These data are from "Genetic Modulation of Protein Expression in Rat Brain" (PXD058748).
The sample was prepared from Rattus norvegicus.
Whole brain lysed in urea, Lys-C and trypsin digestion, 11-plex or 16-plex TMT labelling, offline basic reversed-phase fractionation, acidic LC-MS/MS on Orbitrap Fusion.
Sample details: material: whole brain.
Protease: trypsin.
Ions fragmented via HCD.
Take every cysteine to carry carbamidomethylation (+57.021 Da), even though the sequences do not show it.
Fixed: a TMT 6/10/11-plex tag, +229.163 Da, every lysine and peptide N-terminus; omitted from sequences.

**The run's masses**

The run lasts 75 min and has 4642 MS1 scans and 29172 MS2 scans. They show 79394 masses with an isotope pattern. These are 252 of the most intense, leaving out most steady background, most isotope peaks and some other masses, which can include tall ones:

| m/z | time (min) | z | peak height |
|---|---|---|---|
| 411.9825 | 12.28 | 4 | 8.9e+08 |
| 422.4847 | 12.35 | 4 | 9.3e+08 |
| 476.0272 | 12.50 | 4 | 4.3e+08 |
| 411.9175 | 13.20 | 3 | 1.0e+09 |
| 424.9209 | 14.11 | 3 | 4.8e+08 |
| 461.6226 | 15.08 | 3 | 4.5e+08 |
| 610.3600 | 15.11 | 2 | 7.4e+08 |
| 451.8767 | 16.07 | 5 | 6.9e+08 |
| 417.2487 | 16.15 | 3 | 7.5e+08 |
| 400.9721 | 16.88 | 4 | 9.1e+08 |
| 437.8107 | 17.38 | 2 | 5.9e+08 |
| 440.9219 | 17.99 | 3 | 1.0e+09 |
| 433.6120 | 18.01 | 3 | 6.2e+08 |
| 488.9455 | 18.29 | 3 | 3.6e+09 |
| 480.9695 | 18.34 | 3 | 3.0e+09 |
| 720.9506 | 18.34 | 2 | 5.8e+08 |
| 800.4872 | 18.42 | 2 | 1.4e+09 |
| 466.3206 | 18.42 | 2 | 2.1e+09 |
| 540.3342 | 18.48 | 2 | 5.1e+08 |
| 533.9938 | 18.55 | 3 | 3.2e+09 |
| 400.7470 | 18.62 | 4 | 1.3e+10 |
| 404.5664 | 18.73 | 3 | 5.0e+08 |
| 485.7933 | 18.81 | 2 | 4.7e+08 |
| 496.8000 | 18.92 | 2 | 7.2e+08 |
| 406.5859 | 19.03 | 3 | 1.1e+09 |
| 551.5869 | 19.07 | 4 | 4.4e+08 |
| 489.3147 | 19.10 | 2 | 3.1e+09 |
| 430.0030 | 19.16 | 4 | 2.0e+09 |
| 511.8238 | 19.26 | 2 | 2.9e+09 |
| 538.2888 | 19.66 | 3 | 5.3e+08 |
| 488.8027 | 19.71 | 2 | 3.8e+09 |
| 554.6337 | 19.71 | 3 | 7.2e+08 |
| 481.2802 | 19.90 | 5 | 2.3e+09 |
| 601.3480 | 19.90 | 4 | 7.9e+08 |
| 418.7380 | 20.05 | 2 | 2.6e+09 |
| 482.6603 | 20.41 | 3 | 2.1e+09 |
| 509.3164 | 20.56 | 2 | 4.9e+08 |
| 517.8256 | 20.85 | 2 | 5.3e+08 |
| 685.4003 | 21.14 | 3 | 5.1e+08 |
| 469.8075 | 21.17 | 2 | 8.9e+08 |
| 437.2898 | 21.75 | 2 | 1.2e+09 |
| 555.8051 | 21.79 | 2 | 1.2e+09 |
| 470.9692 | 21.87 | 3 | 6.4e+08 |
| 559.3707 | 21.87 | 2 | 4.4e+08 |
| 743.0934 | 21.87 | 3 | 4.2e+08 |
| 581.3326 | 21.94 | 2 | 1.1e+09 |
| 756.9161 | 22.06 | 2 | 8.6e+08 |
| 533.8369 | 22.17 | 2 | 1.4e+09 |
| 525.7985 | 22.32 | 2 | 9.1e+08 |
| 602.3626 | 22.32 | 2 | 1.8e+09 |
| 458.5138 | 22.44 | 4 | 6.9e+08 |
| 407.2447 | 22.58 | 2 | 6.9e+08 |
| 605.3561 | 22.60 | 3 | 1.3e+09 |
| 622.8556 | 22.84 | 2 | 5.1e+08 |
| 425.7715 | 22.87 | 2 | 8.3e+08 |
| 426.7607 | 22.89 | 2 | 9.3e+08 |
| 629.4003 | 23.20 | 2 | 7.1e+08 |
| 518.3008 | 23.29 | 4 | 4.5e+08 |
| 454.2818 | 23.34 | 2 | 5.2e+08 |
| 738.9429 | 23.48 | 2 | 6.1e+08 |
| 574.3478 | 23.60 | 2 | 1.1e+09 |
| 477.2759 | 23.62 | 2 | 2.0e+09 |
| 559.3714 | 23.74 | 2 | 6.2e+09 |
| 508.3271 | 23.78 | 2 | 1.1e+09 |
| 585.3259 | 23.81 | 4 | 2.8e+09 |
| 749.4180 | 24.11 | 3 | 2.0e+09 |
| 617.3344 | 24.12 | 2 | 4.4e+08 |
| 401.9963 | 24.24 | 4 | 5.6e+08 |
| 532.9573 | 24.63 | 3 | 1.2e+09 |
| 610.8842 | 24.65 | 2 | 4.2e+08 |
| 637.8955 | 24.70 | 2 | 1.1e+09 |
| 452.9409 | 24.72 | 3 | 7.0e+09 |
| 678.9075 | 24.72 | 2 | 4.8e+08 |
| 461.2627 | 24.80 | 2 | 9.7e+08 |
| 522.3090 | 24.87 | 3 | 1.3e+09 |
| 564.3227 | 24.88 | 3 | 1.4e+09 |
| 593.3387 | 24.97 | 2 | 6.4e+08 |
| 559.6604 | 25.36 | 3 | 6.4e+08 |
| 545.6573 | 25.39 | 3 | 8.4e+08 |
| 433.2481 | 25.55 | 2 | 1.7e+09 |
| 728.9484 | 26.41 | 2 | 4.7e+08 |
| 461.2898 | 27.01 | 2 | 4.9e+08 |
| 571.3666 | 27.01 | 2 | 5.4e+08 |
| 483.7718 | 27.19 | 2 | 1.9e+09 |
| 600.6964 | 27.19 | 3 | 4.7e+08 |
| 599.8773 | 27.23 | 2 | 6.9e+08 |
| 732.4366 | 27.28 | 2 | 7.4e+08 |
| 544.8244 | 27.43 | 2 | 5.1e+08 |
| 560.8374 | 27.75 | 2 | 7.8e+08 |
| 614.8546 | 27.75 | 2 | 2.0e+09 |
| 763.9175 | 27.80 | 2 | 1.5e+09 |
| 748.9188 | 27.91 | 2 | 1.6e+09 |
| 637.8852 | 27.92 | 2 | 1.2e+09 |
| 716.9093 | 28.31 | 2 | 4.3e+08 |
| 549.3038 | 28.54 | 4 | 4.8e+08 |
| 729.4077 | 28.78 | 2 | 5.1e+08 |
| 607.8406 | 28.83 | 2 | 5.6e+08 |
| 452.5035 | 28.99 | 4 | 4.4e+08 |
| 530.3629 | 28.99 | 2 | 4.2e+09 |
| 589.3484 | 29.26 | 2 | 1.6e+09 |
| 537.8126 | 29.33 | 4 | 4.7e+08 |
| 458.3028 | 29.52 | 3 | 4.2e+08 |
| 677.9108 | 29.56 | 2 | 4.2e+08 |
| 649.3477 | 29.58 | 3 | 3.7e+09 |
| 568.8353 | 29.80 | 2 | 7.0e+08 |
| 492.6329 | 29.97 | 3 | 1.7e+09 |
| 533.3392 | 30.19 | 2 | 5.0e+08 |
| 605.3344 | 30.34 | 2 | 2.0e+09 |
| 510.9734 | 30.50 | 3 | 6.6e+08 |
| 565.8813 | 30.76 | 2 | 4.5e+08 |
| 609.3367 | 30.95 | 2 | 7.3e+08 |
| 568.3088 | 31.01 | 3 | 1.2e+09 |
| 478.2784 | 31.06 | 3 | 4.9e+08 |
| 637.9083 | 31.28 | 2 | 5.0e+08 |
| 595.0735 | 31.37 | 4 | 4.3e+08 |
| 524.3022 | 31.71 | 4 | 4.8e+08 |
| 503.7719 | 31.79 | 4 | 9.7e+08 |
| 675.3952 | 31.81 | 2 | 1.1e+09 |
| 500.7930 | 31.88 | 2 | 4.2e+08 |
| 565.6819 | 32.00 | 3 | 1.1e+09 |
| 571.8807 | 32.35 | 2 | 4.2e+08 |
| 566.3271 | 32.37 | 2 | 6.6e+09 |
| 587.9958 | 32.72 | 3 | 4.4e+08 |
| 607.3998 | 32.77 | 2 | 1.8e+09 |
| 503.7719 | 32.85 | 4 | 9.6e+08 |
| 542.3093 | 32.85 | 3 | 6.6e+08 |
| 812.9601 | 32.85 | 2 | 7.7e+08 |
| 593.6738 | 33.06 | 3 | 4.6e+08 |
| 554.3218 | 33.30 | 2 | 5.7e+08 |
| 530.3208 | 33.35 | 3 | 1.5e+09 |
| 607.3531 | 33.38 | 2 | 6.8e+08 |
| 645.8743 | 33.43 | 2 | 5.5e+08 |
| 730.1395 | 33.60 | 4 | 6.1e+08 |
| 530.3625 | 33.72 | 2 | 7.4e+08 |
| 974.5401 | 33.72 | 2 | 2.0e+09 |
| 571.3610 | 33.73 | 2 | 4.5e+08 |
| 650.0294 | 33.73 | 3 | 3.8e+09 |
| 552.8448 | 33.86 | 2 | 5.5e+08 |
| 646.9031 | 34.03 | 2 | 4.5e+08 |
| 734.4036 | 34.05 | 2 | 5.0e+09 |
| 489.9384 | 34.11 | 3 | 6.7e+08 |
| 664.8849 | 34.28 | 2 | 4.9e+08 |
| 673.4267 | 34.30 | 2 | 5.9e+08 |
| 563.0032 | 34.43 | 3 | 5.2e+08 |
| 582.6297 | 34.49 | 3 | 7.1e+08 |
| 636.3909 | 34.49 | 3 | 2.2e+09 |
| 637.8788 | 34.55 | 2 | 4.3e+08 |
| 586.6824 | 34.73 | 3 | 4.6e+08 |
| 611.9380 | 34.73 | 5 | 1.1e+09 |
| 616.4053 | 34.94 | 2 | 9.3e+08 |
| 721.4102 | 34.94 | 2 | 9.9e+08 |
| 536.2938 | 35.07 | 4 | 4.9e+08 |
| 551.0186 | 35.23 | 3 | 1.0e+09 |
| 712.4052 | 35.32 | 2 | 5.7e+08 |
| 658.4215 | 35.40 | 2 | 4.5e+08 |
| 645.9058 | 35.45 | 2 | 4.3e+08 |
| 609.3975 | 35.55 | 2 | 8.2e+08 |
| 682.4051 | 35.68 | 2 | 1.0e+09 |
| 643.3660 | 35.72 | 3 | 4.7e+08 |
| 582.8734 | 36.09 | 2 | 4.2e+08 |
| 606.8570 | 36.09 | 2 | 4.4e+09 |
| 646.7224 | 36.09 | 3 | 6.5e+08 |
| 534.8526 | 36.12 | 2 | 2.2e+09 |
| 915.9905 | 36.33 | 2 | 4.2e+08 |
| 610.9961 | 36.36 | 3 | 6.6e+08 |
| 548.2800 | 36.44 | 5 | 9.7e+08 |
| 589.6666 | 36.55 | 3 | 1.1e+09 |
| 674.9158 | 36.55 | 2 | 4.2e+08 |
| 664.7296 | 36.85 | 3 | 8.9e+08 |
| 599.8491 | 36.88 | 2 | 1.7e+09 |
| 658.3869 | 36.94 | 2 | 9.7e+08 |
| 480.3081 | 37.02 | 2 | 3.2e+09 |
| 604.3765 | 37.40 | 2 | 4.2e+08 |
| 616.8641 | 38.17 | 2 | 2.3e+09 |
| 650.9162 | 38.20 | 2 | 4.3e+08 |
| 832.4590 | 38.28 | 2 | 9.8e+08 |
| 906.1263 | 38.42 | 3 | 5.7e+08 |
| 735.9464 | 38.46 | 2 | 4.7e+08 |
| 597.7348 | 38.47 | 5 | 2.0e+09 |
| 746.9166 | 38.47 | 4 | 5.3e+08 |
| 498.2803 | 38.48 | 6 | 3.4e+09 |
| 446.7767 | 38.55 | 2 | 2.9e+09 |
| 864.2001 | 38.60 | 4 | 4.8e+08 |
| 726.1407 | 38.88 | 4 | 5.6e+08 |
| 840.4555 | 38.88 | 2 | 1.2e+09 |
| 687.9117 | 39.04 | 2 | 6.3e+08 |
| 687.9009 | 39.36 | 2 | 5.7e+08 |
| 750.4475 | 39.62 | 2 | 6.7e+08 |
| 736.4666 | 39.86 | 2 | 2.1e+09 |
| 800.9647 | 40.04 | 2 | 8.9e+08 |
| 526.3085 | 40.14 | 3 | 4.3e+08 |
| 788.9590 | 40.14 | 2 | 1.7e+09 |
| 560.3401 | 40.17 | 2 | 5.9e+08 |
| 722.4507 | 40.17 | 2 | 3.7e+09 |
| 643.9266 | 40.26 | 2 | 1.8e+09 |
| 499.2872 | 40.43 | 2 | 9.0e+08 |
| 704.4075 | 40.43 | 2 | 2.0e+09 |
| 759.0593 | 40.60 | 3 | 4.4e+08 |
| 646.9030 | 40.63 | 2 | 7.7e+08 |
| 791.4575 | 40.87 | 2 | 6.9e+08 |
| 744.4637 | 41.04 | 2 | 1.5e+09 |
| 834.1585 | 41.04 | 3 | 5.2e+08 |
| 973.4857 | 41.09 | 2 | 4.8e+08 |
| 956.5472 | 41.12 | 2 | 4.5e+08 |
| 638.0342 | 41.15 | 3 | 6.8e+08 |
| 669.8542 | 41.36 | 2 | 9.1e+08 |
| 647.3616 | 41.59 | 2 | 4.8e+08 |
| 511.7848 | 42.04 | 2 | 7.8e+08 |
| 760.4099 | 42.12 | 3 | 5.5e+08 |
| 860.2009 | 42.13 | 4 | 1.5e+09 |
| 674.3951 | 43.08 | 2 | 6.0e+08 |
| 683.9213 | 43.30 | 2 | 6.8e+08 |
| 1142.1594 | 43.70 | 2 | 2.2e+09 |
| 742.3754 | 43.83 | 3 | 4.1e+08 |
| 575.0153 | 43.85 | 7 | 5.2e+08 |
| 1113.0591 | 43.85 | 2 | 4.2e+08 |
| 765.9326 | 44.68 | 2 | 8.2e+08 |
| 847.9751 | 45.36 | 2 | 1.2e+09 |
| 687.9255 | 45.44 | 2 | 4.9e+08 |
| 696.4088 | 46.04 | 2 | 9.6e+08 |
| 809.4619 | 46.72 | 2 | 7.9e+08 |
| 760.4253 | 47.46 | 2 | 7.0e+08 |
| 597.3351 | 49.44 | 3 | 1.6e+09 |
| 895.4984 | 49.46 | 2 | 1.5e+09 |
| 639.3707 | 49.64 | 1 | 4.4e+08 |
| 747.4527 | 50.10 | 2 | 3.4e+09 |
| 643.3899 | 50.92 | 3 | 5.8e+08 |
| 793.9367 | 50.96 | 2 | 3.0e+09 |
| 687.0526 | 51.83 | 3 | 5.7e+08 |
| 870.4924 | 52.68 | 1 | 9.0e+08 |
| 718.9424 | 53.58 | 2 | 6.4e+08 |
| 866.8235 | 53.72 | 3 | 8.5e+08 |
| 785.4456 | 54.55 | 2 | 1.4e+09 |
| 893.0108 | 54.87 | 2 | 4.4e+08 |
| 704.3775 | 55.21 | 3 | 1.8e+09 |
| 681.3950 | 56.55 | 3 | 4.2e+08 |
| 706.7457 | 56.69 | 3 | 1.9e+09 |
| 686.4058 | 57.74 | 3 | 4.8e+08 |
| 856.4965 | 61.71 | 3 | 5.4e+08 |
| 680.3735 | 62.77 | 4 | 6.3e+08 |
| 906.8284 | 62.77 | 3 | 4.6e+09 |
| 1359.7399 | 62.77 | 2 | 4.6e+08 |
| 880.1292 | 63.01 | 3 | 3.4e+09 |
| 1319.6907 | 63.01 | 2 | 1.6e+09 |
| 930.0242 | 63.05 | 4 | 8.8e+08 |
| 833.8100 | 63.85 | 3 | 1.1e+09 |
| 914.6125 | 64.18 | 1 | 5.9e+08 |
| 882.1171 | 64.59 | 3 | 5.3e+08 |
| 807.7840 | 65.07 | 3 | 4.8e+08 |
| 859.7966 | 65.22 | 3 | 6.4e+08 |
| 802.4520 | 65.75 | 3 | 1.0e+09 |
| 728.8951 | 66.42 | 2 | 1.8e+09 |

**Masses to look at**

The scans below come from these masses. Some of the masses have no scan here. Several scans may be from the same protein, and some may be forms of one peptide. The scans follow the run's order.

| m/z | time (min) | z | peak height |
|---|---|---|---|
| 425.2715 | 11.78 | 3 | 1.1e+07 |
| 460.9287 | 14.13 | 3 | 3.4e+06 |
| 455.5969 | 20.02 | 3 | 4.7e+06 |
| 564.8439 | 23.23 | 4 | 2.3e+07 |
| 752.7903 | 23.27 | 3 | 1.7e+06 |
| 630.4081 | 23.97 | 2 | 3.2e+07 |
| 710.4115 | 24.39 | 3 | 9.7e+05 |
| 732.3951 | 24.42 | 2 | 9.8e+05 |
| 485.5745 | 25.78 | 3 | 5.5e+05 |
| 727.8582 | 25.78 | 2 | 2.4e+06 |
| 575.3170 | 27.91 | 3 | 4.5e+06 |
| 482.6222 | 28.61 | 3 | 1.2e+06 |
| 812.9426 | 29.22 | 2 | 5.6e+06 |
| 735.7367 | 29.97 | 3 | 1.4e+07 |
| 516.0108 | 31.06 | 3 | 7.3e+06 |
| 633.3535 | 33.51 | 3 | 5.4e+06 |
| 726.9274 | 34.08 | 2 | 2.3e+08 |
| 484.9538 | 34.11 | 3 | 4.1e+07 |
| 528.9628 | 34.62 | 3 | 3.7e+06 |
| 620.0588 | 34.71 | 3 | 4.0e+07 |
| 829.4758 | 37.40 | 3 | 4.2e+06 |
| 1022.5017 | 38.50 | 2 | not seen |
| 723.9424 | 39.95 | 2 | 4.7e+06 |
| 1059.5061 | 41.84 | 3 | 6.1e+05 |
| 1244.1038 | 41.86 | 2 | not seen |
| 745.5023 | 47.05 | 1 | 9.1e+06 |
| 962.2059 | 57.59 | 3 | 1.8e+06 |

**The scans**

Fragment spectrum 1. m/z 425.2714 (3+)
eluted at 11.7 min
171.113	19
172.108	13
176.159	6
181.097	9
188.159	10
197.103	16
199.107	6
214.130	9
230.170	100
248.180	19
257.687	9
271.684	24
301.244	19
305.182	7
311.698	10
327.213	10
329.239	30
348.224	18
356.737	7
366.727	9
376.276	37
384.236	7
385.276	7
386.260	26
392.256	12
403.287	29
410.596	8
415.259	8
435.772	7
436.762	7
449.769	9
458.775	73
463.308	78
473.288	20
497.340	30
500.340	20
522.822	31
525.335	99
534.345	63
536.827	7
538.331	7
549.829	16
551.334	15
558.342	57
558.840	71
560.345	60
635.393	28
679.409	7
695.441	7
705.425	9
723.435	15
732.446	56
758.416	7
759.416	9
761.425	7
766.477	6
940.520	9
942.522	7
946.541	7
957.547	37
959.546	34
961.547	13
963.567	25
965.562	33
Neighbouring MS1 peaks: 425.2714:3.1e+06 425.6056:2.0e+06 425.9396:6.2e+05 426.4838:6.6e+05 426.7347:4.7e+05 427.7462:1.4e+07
Fragment assignments: 230.170 intact tag; 271.684 b3^2; 301.244 a1; 311.698 b4-NH3^2; 329.239 b1; 366.727 y5^2; 376.276 y1; 386.260 b2; 435.772 y6-H2O^2; 449.769 b7^2; 463.308 y2; 473.288 y7^2; 525.335 b3-NH3; 534.345 y3; 635.393 y4; 723.435 b5-NH3; 732.446 y5
Possible identities:
1. VGRPTASK - 99%

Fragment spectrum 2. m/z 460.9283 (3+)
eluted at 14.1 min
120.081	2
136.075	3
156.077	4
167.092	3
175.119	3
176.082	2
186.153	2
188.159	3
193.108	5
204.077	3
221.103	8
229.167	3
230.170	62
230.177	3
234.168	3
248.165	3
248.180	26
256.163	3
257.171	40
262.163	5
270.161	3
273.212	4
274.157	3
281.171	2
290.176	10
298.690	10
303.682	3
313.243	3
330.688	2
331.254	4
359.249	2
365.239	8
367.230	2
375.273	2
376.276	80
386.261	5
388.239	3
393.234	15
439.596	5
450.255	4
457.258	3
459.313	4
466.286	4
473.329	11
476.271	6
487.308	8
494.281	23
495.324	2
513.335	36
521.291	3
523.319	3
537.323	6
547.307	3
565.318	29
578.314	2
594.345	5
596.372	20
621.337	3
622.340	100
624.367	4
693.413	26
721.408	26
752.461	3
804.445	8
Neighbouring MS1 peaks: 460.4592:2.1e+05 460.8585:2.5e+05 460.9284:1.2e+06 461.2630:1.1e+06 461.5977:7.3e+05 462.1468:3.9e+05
Fragment assignments: 136.075 Y immonium; 230.170 intact tag; 257.171 y2^2; 298.690 y3-CH4SO^2; 330.688 y3^2; 359.249 y1-NH3; 365.239 a1; 376.276 y1; 393.234 b1; 439.596 precursor-CH4SO^3; 466.286 a2; 476.271 b2-H2O; 494.281 b2; 495.324 y2-H2O; 513.335 y2; 537.323 a3; 547.307 b3-H2O; 565.318 b3; 594.345 a4; 596.372 y3-CH4SO; 622.340 b4; 693.413 a5; 721.408 b5; 752.461 y5-CH4SO; 804.445 b6-CH4SO
Possible identities:
1. YTAGVM[Oxidation]HK - 99%

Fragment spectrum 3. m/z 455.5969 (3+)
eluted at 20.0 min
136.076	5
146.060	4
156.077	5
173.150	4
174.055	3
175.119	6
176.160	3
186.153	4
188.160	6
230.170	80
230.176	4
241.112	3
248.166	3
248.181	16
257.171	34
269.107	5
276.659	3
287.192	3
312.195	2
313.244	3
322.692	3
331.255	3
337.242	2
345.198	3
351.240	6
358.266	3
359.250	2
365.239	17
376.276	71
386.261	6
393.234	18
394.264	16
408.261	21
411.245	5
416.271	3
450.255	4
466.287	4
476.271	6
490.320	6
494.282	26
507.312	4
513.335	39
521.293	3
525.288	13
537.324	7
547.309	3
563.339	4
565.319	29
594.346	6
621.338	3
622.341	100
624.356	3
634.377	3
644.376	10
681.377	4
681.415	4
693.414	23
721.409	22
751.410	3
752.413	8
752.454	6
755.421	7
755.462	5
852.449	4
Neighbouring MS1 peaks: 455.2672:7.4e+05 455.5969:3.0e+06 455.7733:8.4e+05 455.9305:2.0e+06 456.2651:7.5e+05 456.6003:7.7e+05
Relative to scan 2, the neutral mass is about 15.99 Da lighter. Recurring here: scan 2's b1, b2, b3, b4, b5, y1, y2 and y2^2. Moved by the same mass, divided by the ion's charge: that scan's y3^2 to 322.692.
Fragment assignments: 136.076 Y immonium; 230.170 intact tag; 241.112 MH-CO internal; 257.171 y2^2; 269.107 MH internal; 322.692 y3^2; 358.266 y1-H2O; 359.250 y1-NH3; 365.239 a1; 376.276 y1; 393.234 b1; 466.287 a2; 476.271 b2-H2O; 494.282 b2; 513.335 y2; 537.324 a3; 547.309 b3-H2O; 565.319 b3; 594.346 a4; 622.341 b4; 644.376 y3; 693.414 a5; 721.409 b5; 852.449 b6
Possible identities:
1. YTAGVMHK - 99%

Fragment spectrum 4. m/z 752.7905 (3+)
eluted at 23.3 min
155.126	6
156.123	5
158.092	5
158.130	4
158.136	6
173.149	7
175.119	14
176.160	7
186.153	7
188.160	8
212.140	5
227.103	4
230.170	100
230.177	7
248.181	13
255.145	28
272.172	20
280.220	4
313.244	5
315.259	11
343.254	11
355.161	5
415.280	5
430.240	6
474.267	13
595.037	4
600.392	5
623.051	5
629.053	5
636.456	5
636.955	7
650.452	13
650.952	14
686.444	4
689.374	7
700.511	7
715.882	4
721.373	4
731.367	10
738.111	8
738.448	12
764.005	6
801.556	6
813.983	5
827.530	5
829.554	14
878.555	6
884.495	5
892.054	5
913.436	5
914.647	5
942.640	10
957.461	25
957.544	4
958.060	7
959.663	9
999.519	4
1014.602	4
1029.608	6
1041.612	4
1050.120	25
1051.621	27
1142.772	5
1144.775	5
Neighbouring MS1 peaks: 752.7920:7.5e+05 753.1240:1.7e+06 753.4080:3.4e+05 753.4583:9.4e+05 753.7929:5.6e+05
Fragment assignments: 158.092 y1-NH3; 175.119 y1; 230.170 intact tag; 255.145 y2-NH3; 272.172 y2; 315.259 a1; 343.254 b1; 355.161 PEQ internal; 415.280 b3^2; 474.267 y4; 600.392 KEL internal; 650.452 b5^2; 650.952 b5^2 13C; 700.511 b2; 731.367 y6; 801.556 a3; 827.530 b8^2; 829.554 b3; 892.054 b9^2; 914.647 a4; 942.640 b4; 957.461 y8
Possible identities:
1. IKELKPEQETTPR - 99%

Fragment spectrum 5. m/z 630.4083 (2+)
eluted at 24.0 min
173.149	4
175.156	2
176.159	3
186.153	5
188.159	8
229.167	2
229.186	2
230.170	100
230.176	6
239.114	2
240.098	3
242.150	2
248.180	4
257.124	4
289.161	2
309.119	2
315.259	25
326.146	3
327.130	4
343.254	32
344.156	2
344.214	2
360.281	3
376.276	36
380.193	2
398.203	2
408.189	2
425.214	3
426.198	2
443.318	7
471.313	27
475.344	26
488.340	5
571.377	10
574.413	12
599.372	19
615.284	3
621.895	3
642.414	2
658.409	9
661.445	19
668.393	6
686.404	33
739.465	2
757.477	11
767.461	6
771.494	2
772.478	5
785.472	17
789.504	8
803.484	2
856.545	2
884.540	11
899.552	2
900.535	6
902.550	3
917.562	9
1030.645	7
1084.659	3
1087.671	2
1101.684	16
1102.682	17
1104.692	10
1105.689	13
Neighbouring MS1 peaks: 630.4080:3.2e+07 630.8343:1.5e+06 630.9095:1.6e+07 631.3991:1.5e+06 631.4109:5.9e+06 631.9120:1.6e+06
Fragment assignments: 230.170 intact tag; 257.124 QQ internal; 315.259 a1; 326.146 QQS-H2O internal; 343.254 b1; 344.156 QQS internal; 376.276 y1; 443.318 a2; 471.313 b2; 475.344 y2; 571.377 a3; 574.413 y3; 599.372 b3; 621.895 precursor-NH3^2; 658.409 a4; 661.445 y4; 668.393 b4-H2O; 686.404 b4; 757.477 a5; 767.461 b5-H2O; 771.494 y5-H2O; 772.478 y5-NH3; 785.472 b5; 789.504 y5; 856.545 a6; 884.540 b6; 899.552 y6-H2O; 900.535 y6-NH3; 917.562 y6
Possible identities:
1. LQQSVVK - 99%

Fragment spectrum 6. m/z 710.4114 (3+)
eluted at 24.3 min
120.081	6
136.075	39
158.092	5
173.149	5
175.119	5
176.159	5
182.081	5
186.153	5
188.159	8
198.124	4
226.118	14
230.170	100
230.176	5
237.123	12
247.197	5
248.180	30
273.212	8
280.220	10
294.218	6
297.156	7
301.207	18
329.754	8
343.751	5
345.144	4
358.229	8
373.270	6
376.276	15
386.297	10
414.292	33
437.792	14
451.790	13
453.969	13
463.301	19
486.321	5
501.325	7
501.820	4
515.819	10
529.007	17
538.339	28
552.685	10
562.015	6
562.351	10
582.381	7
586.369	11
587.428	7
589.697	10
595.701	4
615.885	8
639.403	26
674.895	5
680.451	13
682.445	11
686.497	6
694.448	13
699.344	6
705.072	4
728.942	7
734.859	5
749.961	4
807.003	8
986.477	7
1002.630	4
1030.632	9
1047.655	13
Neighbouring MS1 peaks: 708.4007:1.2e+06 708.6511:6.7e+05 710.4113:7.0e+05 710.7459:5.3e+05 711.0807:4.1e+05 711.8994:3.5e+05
Fragment assignments: none
Possible identities: not identified

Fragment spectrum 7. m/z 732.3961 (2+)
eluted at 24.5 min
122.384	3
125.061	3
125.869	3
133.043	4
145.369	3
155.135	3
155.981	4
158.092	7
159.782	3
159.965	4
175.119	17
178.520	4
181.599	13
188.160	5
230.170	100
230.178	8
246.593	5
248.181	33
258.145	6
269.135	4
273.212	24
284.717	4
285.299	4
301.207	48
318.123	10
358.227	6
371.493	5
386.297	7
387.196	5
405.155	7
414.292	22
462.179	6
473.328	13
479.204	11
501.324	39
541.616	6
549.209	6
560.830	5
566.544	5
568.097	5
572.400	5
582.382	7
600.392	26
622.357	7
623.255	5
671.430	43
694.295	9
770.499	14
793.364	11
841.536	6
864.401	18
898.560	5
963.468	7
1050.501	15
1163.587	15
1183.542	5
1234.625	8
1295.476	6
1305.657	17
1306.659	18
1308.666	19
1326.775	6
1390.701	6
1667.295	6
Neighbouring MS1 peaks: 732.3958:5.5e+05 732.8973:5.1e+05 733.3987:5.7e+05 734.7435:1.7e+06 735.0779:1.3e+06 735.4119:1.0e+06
Fragment assignments: 133.043 C(cam) immonium; 158.092 y1-NH3; 175.119 y1; 230.170 intact tag; 258.145 SVA internal; 273.212 a1; 301.207 b1; 318.123 y2-NH3; 386.297 a2; 405.155 y3-NH3; 414.292 b2; 462.179 y4-NH3; 473.328 a3; 479.204 y4; 501.324 b3; 549.209 y5-NH3; 572.400 a4; 582.382 b4-H2O; 600.392 b4; 623.255 y6; 671.430 b5; 694.295 y7; 770.499 b6; 793.364 y8; 841.536 b7; 864.401 y9; 898.560 b8; 963.468 y10; 1050.501 y11; 1163.587 y12
Possible identities:
1. ALSVAVAGSGSCR - 99%

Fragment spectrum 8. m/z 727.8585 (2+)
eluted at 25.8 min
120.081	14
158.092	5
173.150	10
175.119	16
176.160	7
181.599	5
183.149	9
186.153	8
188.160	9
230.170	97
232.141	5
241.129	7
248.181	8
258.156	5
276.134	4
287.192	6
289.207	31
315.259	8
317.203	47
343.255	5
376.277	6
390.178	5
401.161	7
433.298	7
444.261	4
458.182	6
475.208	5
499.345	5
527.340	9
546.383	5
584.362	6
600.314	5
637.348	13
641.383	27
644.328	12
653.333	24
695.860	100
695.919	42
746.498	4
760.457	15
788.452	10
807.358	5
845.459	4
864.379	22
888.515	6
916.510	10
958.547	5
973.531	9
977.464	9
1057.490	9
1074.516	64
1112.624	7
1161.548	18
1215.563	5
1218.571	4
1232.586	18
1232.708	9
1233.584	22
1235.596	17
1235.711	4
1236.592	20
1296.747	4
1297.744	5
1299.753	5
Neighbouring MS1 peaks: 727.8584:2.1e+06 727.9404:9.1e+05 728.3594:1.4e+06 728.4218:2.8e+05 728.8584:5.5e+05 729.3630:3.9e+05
Fragment assignments: 120.081 F immonium; 158.092 y1-NH3; 175.119 y1; 230.170 intact tag; 258.156 y2-CH4SO; 289.207 a1; 317.203 b1; 390.178 GGFQ internal; 475.208 y4-CH4SO; 499.345 a3; 527.340 b3; 584.362 b4; 600.314 PLGGFQ internal; 641.383 b5; 695.860 precursor-CH4SO^2; 760.457 a6; 788.452 b6; 807.358 y7-CH4SO; 864.379 y8-CH4SO; 888.515 a7; 916.510 b7; 973.531 b8; 977.464 y9-CH4SO; 1074.516 y10-CH4SO
Possible identities:
1. SPLGGFQGCM[Oxidation]R - 99%

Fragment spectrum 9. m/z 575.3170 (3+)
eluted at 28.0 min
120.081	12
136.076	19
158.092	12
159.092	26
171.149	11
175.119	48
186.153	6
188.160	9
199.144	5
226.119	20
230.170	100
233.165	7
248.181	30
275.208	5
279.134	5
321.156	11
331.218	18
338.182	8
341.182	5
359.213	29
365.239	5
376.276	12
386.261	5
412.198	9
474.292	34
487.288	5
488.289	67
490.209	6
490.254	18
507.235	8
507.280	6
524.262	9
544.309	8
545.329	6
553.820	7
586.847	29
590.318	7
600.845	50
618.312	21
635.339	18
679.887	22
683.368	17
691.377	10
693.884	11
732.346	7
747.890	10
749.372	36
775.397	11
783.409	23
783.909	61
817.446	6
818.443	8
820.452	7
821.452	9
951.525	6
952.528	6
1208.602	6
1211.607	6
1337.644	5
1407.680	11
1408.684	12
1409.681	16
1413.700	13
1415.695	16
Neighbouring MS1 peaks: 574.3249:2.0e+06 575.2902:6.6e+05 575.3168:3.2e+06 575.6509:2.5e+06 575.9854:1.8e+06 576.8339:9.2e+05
Fragment assignments: 136.076 Y immonium; 158.092 y1-NH3; 159.092 W immonium; 175.119 y1; 226.119 PQ internal; 230.170 intact tag; 321.156 y2-NH3; 331.218 a1; 338.182 y2; 359.213 b1; 412.198 PQW internal; 488.289 b4^2; 490.254 b2; 507.235 y3-NH3; 524.262 y3; 553.820 y6^2; 590.318 a3; 600.845 b6^2; 618.312 b3; 683.368 y8^2; 693.884 b7^2; 732.346 y5-NH3; 749.372 y5
Possible identities:
1. EMQKPQWYR - 99%

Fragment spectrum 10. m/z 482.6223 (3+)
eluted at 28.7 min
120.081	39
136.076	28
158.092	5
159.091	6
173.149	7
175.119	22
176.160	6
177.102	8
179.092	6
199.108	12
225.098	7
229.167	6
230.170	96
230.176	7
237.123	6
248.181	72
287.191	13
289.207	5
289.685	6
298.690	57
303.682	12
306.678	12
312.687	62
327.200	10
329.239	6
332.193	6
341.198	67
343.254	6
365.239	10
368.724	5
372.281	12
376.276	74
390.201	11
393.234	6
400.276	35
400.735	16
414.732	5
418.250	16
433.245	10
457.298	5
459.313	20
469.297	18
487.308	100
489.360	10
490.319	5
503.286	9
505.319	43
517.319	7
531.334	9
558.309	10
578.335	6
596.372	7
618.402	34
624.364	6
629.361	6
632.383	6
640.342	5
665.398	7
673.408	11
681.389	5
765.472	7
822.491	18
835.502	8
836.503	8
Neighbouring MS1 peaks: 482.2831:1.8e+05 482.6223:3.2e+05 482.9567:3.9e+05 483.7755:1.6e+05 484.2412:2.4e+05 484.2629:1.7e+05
Fragment assignments: 120.081 F immonium; 225.098 SH internal; 230.170 intact tag; 287.191 b1; 303.682 b4-H2O^2; 312.687 b4^2; 332.193 b5-H2O^2; 341.198 b5^2; 372.281 a2; 376.276 y1; 390.201 FLE internal; 400.276 b2; 414.732 b6^2; 459.313 a3; 469.297 b3-H2O; 487.308 b3; 505.319 y2; 596.372 a4; 618.402 y3; 624.364 b4; 681.389 b5; 765.472 y4; 822.491 y5
Possible identities:
1. GLSHGFLEK - 99%

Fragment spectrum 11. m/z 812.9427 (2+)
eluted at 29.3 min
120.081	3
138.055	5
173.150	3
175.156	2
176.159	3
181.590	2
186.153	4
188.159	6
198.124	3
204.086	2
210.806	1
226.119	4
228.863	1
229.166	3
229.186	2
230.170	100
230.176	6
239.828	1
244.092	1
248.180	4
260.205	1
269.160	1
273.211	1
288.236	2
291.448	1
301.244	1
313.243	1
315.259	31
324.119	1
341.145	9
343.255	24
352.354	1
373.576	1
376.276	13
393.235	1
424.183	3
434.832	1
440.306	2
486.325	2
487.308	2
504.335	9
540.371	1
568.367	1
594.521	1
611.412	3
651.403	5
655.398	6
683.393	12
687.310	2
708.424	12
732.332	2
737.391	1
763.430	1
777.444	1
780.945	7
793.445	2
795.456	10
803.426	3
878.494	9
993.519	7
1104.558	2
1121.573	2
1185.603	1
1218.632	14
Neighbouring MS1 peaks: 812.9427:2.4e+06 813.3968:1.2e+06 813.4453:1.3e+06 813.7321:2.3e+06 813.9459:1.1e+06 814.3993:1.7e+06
Fragment assignments: 120.081 F immonium; 230.170 intact tag; 315.259 a1; 341.145 PQD internal; 343.255 b1; 376.276 y1; 440.306 b2; 486.325 y2-H2O; 487.308 y2-NH3; 504.335 y2; 540.371 a3; 568.367 b3; 651.403 y3; 655.398 a4; 683.393 b4; 708.424 y4; 777.444 y5-H2O; 780.945 precursor-CH4SO^2; 795.456 y5; 878.494 y6-CH4SO; 993.519 y7-CH4SO; 1121.573 y8-CH4SO; 1185.603 b9-CH4SO; 1218.632 y9-CH4SO
Possible identities:
1. LPQDM[Oxidation]SGFQK - 99%

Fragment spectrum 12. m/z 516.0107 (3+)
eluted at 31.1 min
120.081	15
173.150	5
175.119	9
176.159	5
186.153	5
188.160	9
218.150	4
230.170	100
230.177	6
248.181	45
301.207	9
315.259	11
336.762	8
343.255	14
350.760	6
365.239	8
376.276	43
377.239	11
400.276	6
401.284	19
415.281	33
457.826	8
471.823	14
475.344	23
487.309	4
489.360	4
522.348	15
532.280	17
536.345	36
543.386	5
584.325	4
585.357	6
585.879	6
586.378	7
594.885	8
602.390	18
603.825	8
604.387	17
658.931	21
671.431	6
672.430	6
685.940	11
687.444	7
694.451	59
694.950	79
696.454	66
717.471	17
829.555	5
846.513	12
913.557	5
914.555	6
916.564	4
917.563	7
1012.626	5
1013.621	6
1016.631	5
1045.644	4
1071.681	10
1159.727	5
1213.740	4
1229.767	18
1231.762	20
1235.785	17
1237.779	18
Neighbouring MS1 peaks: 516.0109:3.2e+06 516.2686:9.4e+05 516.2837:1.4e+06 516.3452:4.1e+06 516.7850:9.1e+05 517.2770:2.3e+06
Fragment assignments: 230.170 intact tag; 315.259 a1; 343.255 b1; 350.760 b2^2; 376.276 y1; 415.281 b3^2; 471.823 b4^2; 475.344 y2; 536.345 b5^2; 585.879 b6^2; 586.378 y3-H2O; 602.390 y6^2; 604.387 y3; 717.471 y4; 829.555 b3; 846.513 y5; 1071.681 b5
Possible identities:
1. LKELEVK - 85%
2. LKEIEVK - 10%
Mass alone cannot separate the I and L versions.

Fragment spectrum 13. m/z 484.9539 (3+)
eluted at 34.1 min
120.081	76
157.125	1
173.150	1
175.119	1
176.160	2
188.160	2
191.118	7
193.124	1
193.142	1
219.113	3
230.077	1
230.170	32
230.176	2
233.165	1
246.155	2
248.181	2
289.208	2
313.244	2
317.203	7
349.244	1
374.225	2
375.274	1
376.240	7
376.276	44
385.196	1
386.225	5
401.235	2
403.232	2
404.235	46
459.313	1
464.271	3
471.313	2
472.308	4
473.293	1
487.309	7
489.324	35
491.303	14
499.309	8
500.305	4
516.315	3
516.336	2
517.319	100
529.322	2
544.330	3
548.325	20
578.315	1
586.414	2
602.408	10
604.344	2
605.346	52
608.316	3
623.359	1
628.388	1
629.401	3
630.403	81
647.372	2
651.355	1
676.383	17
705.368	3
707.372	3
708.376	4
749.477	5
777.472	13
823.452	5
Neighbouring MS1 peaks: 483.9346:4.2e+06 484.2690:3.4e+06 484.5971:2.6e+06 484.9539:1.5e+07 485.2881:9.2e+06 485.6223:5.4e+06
Fragment assignments: 120.081 F immonium; 191.118 FA-CO internal; 219.113 FA internal; 230.077 GGD internal; 230.170 intact tag; 246.155 y2^2; 289.208 a1; 317.203 b1; 376.240 a2; 376.276 y1; 386.225 b2-H2O; 404.235 b2; 473.293 y2-H2O; 489.324 a3; 491.303 y2; 499.309 b3-H2O; 517.319 b3; 548.325 y3; 602.408 a4; 605.346 y4; 630.403 b4; 676.383 y5; 749.477 a5; 777.472 b5; 823.452 y6
Possible identities:
1. SSIIFAGGDK - 99%

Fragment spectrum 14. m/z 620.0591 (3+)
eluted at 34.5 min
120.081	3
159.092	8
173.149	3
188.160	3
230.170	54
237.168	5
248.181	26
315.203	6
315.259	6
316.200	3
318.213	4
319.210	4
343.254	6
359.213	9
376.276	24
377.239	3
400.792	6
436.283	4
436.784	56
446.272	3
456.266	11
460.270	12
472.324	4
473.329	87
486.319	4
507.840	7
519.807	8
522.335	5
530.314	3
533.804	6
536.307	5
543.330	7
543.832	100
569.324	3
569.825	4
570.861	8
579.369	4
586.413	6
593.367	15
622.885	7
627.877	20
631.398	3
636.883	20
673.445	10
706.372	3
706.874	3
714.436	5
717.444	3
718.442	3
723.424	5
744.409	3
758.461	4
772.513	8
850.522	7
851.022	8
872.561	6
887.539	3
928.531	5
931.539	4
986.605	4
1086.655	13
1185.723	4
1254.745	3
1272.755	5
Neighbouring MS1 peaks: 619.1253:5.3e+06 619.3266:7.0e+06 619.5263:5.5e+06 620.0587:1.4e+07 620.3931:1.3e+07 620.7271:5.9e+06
Fragment assignments: 230.170 intact tag; 237.168 y2^2; 315.259 a1; 343.254 b1; 376.276 y1; 436.784 b4^2; 473.329 y2; 486.319 b5^2; 530.314 KGD internal; 543.832 b6^2; 586.413 y3; 593.367 b7^2; 627.877 b8-H2O^2; 636.883 b8^2; 673.445 y4; 758.461 y10^2; 772.513 y5; 872.561 b4; 887.539 y6; 986.605 y7; 1086.655 b6; 1185.723 b7; 1254.745 b8-H2O; 1272.755 b8
Possible identities:
1. IKGDVDVSLPK - 99%

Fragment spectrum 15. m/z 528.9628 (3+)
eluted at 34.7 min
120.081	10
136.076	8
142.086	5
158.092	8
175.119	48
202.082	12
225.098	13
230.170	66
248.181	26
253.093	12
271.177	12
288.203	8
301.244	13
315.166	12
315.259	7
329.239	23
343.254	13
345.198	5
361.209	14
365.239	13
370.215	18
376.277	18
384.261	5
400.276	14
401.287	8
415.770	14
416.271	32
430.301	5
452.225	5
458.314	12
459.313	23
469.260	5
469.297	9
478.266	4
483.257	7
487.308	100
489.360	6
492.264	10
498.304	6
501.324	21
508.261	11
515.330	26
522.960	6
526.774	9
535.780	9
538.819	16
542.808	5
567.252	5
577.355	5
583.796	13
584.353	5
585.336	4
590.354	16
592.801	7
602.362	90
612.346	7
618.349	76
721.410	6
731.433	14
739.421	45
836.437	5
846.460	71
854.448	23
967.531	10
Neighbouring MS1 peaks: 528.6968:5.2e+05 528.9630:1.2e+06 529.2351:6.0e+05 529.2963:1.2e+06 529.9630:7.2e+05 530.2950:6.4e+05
Fragment assignments: 158.092 y1-NH3; 175.119 y1; 202.082 SN internal; 225.098 HS internal; 230.170 intact tag; 253.093 DH internal; 271.177 y2-NH3; 288.203 y2; 301.244 a1; 315.166 SNL internal; 329.239 b1; 361.209 y6-H2O^2; 370.215 y6^2; 384.261 y3-NH3; 401.287 y3; 416.271 b2; 452.225 HSNL internal; 459.313 a3; 469.297 b3-H2O; 483.257 b7-H2O^2; 487.308 b3; 492.264 b7^2; 498.304 y4-NH3; 515.330 y4; 522.960 precursor-H2O^3; 526.774 b8-H2O^2; 535.780 b8^2; 583.796 b9-H2O^2; 584.353 y5-H2O; 585.336 y5-NH3; 590.354 a4; 592.801 b9^2; 602.362 y5; 618.349 b4; 721.410 y6-H2O; 731.433 b5; 739.421 y6; 836.437 y7-H2O; 846.460 b6; 854.448 y7; 967.531 y8
Possible identities:
1. VSAMLDHSNLIR - 99%

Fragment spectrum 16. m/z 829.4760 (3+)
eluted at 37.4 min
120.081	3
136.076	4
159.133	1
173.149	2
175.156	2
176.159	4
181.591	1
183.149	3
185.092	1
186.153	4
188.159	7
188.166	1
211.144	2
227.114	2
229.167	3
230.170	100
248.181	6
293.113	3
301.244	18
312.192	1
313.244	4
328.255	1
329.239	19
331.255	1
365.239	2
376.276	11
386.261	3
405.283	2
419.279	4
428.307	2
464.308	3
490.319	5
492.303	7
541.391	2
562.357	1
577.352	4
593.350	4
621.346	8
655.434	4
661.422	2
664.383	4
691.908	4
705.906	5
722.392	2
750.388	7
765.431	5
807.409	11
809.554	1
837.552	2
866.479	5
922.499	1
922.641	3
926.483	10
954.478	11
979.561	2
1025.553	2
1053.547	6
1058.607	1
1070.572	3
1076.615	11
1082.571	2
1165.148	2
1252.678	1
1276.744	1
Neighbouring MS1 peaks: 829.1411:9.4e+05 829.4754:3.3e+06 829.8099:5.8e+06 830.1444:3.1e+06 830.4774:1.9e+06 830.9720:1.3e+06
Fragment assignments: 120.081 F immonium; 136.076 Y immonium; 183.149 PL-CO internal; 211.144 PL internal; 230.170 intact tag; 293.113 YE internal; 301.244 a1; 312.192 PLT internal; 329.239 b1; 376.276 y1; 464.308 a2; 490.319 y2; 492.303 b2; 577.352 y3; 593.350 a3; 621.346 b3; 661.422 GFVK internal; 664.383 y4; 705.906 b8^2; 722.392 a4; 750.388 b4; 765.431 y5; 807.409 b5; 866.479 y6; 926.483 a6; 954.478 b6; 979.561 y7; 1025.553 a7; 1053.547 b7; 1058.607 y8-H2O; 1076.615 y8
Possible identities:
1. VYEEGFVKPLTTSSNK - 99%

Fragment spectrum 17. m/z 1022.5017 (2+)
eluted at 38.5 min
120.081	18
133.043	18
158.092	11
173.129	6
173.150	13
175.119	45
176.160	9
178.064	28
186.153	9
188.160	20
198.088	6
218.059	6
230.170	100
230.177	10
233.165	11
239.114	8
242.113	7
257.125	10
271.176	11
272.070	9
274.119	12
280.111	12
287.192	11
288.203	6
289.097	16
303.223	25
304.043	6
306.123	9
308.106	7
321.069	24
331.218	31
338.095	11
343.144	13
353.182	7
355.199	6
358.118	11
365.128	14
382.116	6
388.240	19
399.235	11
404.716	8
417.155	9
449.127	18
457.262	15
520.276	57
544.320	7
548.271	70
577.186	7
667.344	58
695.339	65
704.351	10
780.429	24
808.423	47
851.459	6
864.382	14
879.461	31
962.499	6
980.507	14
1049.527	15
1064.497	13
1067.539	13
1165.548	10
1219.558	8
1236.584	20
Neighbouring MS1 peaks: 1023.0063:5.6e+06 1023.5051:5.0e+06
Fragment assignments: 120.081 F immonium; 133.043 C(cam) immonium; 158.092 y1-NH3; 175.119 y1; 218.059 GC internal; 230.170 intact tag; 257.125 QQ internal; 271.176 y2-NH3; 280.111 CF-CO internal; 288.203 y2; 289.097 CQ internal; 303.223 a1; 308.106 CF internal; 321.069 CC internal; 331.218 b1; 365.128 GCF internal; 388.240 b2; 399.235 y3-NH3; 417.155 CQQ internal; 449.127 CCQ internal; 520.276 a3; 544.320 y4; 548.271 b3; 577.186 CCQQ internal; 667.344 a4; 695.339 b4; 704.351 y5; 780.429 a5; 808.423 b5; 864.382 y6; 879.461 b6; 962.499 b7-H2O; 980.507 b7; 1049.527 b8-H2O; 1064.497 y8; 1067.539 b8; 1165.548 y9; 1219.558 y10-NH3; 1236.584 y10
Possible identities:
1. TGCFIATSICCQQLR - 99%

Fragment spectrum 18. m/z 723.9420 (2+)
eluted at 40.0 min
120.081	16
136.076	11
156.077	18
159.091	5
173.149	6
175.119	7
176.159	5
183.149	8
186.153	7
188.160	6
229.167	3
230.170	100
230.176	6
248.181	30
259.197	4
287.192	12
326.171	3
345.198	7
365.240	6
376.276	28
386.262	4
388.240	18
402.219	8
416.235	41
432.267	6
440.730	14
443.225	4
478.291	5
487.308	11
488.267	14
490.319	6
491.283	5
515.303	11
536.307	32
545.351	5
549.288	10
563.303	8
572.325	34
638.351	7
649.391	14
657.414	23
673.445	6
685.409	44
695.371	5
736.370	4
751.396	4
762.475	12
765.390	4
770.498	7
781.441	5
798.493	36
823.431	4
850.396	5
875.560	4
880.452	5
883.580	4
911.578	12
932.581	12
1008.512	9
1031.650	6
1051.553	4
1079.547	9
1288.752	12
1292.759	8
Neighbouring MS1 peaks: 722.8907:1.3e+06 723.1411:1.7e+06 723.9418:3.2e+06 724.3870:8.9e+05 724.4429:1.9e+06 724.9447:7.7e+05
Fragment assignments: 230.170 intact tag; 259.197 a1; 287.192 b1; 376.276 y1; 388.240 a2; 416.235 b2; 487.308 a3; 515.303 b3; 536.307 y2; 572.325 b4; 649.391 y3; 657.414 a5; 685.409 b5; 762.475 y4; 770.498 a6; 798.493 b6; 875.560 y5; 883.580 a7; 911.578 b7; 932.581 y6; 1031.650 y7
Possible identities:
1. GEVGLLICK - 99%

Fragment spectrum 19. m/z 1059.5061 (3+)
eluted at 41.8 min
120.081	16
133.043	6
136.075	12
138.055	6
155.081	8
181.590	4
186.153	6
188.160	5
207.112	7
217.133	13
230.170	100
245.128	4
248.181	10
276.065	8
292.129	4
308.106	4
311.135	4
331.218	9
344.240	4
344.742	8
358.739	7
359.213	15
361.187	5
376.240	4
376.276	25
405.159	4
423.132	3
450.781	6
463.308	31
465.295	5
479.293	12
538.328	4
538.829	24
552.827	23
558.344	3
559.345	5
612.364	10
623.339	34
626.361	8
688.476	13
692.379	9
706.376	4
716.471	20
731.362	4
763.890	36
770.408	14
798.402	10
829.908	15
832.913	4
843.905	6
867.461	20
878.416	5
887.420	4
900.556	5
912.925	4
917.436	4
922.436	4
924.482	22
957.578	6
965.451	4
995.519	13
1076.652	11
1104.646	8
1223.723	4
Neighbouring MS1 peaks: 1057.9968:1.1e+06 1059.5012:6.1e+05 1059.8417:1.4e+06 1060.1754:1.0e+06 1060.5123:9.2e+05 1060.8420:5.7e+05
Fragment assignments: 120.081 F immonium; 133.043 C(cam) immonium; 136.075 Y immonium; 155.081 GP internal; 217.133 PF-CO internal; 230.170 intact tag; 245.128 PF internal; 276.065 CD internal; 292.129 SGF internal; 308.106 FC internal; 331.218 a1; 358.739 b2^2; 359.213 b1; 376.276 y1; 405.159 PFC internal; 423.132 FCD internal; 450.781 b4^2; 463.308 y2; 479.293 b5^2; 552.827 b6^2; 623.339 y3; 626.361 b7^2; 688.476 a2; 706.376 b8^2; 716.471 b2; 763.890 b9^2; 770.408 y4; 843.905 b10^2; 867.461 y5; 878.416 b11-H2O^2; 887.420 b11^2; 900.556 b4; 924.482 y6; 957.578 b5; 965.451 b13-H2O^2; 995.519 y7; 1076.652 a6; 1104.646 b6
Possible identities:
1. EKPSGFFCDCSSSAYAGPFCSK - 99%

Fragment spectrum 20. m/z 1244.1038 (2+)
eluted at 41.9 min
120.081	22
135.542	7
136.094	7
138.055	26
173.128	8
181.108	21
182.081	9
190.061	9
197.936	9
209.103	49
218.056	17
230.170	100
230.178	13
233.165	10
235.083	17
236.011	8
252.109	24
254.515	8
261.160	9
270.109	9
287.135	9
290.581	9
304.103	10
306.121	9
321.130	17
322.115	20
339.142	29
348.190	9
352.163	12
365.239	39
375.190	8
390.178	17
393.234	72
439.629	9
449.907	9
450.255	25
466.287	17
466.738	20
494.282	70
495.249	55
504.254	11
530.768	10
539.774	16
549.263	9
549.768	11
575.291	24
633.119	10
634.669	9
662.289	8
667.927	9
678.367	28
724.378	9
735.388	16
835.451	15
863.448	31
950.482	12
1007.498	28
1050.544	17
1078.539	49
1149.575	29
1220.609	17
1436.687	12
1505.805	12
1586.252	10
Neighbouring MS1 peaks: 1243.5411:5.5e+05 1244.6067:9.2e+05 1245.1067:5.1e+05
Fragment assignments: 120.081 F immonium; 182.081 y1; 230.170 intact tag; 287.135 SGAA internal; 321.130 SNH-H2O internal; 339.142 SNH internal; 348.190 SLF internal; 365.239 a1; 390.178 y3; 393.234 b1; 466.287 a2; 494.282 b2; 678.367 b4; 735.388 b5; 835.451 a6; 863.448 b6; 950.482 b7; 1007.498 b8; 1050.544 a9; 1078.539 b9; 1149.575 b10; 1220.609 b11; 1436.687 b13
Possible identities:
1. YTPSGQSGAAASESLFISNHAY - 99%

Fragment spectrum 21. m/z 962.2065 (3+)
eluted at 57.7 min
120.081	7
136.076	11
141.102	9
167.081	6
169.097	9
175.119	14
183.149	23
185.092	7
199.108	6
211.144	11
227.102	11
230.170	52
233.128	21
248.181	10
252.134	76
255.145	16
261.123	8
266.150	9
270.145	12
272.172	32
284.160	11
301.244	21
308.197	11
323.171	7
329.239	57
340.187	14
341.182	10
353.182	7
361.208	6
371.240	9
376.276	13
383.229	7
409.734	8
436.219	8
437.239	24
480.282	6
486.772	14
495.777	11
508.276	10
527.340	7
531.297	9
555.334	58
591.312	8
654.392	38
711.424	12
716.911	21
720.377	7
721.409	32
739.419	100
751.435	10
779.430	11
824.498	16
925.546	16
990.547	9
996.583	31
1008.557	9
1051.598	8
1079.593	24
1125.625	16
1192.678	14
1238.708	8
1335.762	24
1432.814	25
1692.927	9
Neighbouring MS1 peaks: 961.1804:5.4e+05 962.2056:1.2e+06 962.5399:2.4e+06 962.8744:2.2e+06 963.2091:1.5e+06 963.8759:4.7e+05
Fragment assignments: 136.076 Y immonium; 141.102 PA-CO internal; 167.081 PS-H2O internal; 169.097 PA internal; 175.119 y1; 183.149 LP-CO internal; 185.092 PS internal; 199.108 PE-CO internal; 211.144 LP internal; 227.102 PE internal; 230.170 intact tag; 233.128 PY-CO internal; 252.134 PAT-H2O internal; 255.145 y2-NH3; 261.123 PY internal; 266.150 PSV-H2O internal; 270.145 PAT internal; 272.172 y2; 284.160 PSV internal; 301.244 a1; 308.197 PPL internal; 329.239 b1; 340.187 PLE internal; 341.182 PATA internal; 353.182 PSPA internal; 371.240 y3; 383.229 TALP internal; 437.239 PPLE internal; 480.282 PSVVP internal; 508.276 PPLEA internal; 527.340 a3; 555.334 b3; 654.392 y6; 711.424 a5; 716.911 y14^2; 721.409 b5-H2O; 739.419 b5; 824.498 y8; 925.546 y9; 990.547 b8-H2O; 996.583 y10; 1008.557 b8; 1051.598 a9; 1079.593 b9; 1125.625 y11; 1192.678 b10; 1238.708 y12; 1335.762 y13; 1432.814 y14; 1692.927 y16
Possible identities:
1. VPEPSPATALPYPPLEATGLPSVVPR - 99%

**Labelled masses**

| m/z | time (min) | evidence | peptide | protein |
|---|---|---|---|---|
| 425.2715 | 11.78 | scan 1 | VGRPTASK | Nucks1 |
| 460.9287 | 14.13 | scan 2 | YTAGVM[Oxidation]HK | Ccdc85a |
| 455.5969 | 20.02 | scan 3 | YTAGVMHK | Ccdc85a |
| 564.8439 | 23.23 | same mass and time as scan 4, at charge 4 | IKELKPEQETTPR | Epb41l1 (or a close relative) |
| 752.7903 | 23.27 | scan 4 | IKELKPEQETTPR | Epb41l1 (or a close relative) |
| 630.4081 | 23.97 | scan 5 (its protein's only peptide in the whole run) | LQQSVVK | Pdcl3 (rests on one peptide) |
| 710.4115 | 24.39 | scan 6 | unlabelled | - |
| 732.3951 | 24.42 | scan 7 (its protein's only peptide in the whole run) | ALSVAVAGSGSCR | Dag1 (rests on one peptide) |
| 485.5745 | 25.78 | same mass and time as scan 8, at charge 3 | SPLGGFQGCM[Oxidation]R | Cntnap4 |
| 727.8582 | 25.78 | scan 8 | SPLGGFQGCM[Oxidation]R | Cntnap4 |
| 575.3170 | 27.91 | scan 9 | EMQKPQWYR | Mtor |
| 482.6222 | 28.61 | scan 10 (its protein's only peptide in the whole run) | GLSHGFLEK | Mdn1 (rests on one peptide) |
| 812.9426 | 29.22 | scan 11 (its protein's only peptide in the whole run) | LPQDM[Oxidation]SGFQK | Cr1l (rests on one peptide) |
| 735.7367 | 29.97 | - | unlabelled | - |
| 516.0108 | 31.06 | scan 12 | LKELEVK | Ccdc85a |
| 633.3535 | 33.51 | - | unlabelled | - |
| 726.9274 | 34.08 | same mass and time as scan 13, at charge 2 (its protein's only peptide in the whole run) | SSIIFAGGDK | Negr1 (rests on one peptide) |
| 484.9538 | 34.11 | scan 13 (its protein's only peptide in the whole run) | SSIIFAGGDK | Negr1 (rests on one peptide) |
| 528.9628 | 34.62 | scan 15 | VSAMLDHSNLIR | Ccdc85a |
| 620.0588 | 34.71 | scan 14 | IKGDVDVSLPK | Ahnak |
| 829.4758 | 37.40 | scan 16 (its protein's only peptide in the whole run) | VYEEGFVKPLTTSSNK | Ptpn4 (rests on one peptide) |
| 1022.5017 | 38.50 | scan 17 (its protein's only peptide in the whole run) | TGCFIATSICCQQLR | Ptpn5 (rests on one peptide) |
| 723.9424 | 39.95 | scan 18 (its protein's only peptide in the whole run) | GEVGLLICK | Slc27a2 (rests on one peptide) |
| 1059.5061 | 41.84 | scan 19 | EKPSGFFCDCSSSAYAGPFCSK | Cntnap4 |
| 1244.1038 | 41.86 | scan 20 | YTPSGQSGAAASESLFISNHAY | Aldoa |
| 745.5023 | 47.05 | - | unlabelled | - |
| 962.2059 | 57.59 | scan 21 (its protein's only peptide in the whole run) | VPEPSPATALPYPPLEATGLPSVVPR | Vps37b (rests on one peptide) |

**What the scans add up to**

- Scans 2, 3, 12 and 15: 3 peptides of Coiled-coil domain containing 85A (Ccdc85a, A0ABK0LS67). These scans cover residues 59-70, 127-134 and 143-149 of its 578 residues.
- Scans 8 and 19: 2 peptides of Contactin associated protein 4 (Predicted) (Cntnap4, A6IZC7). These scans cover residues 509-519 and 979-1000 of its 1310 residues.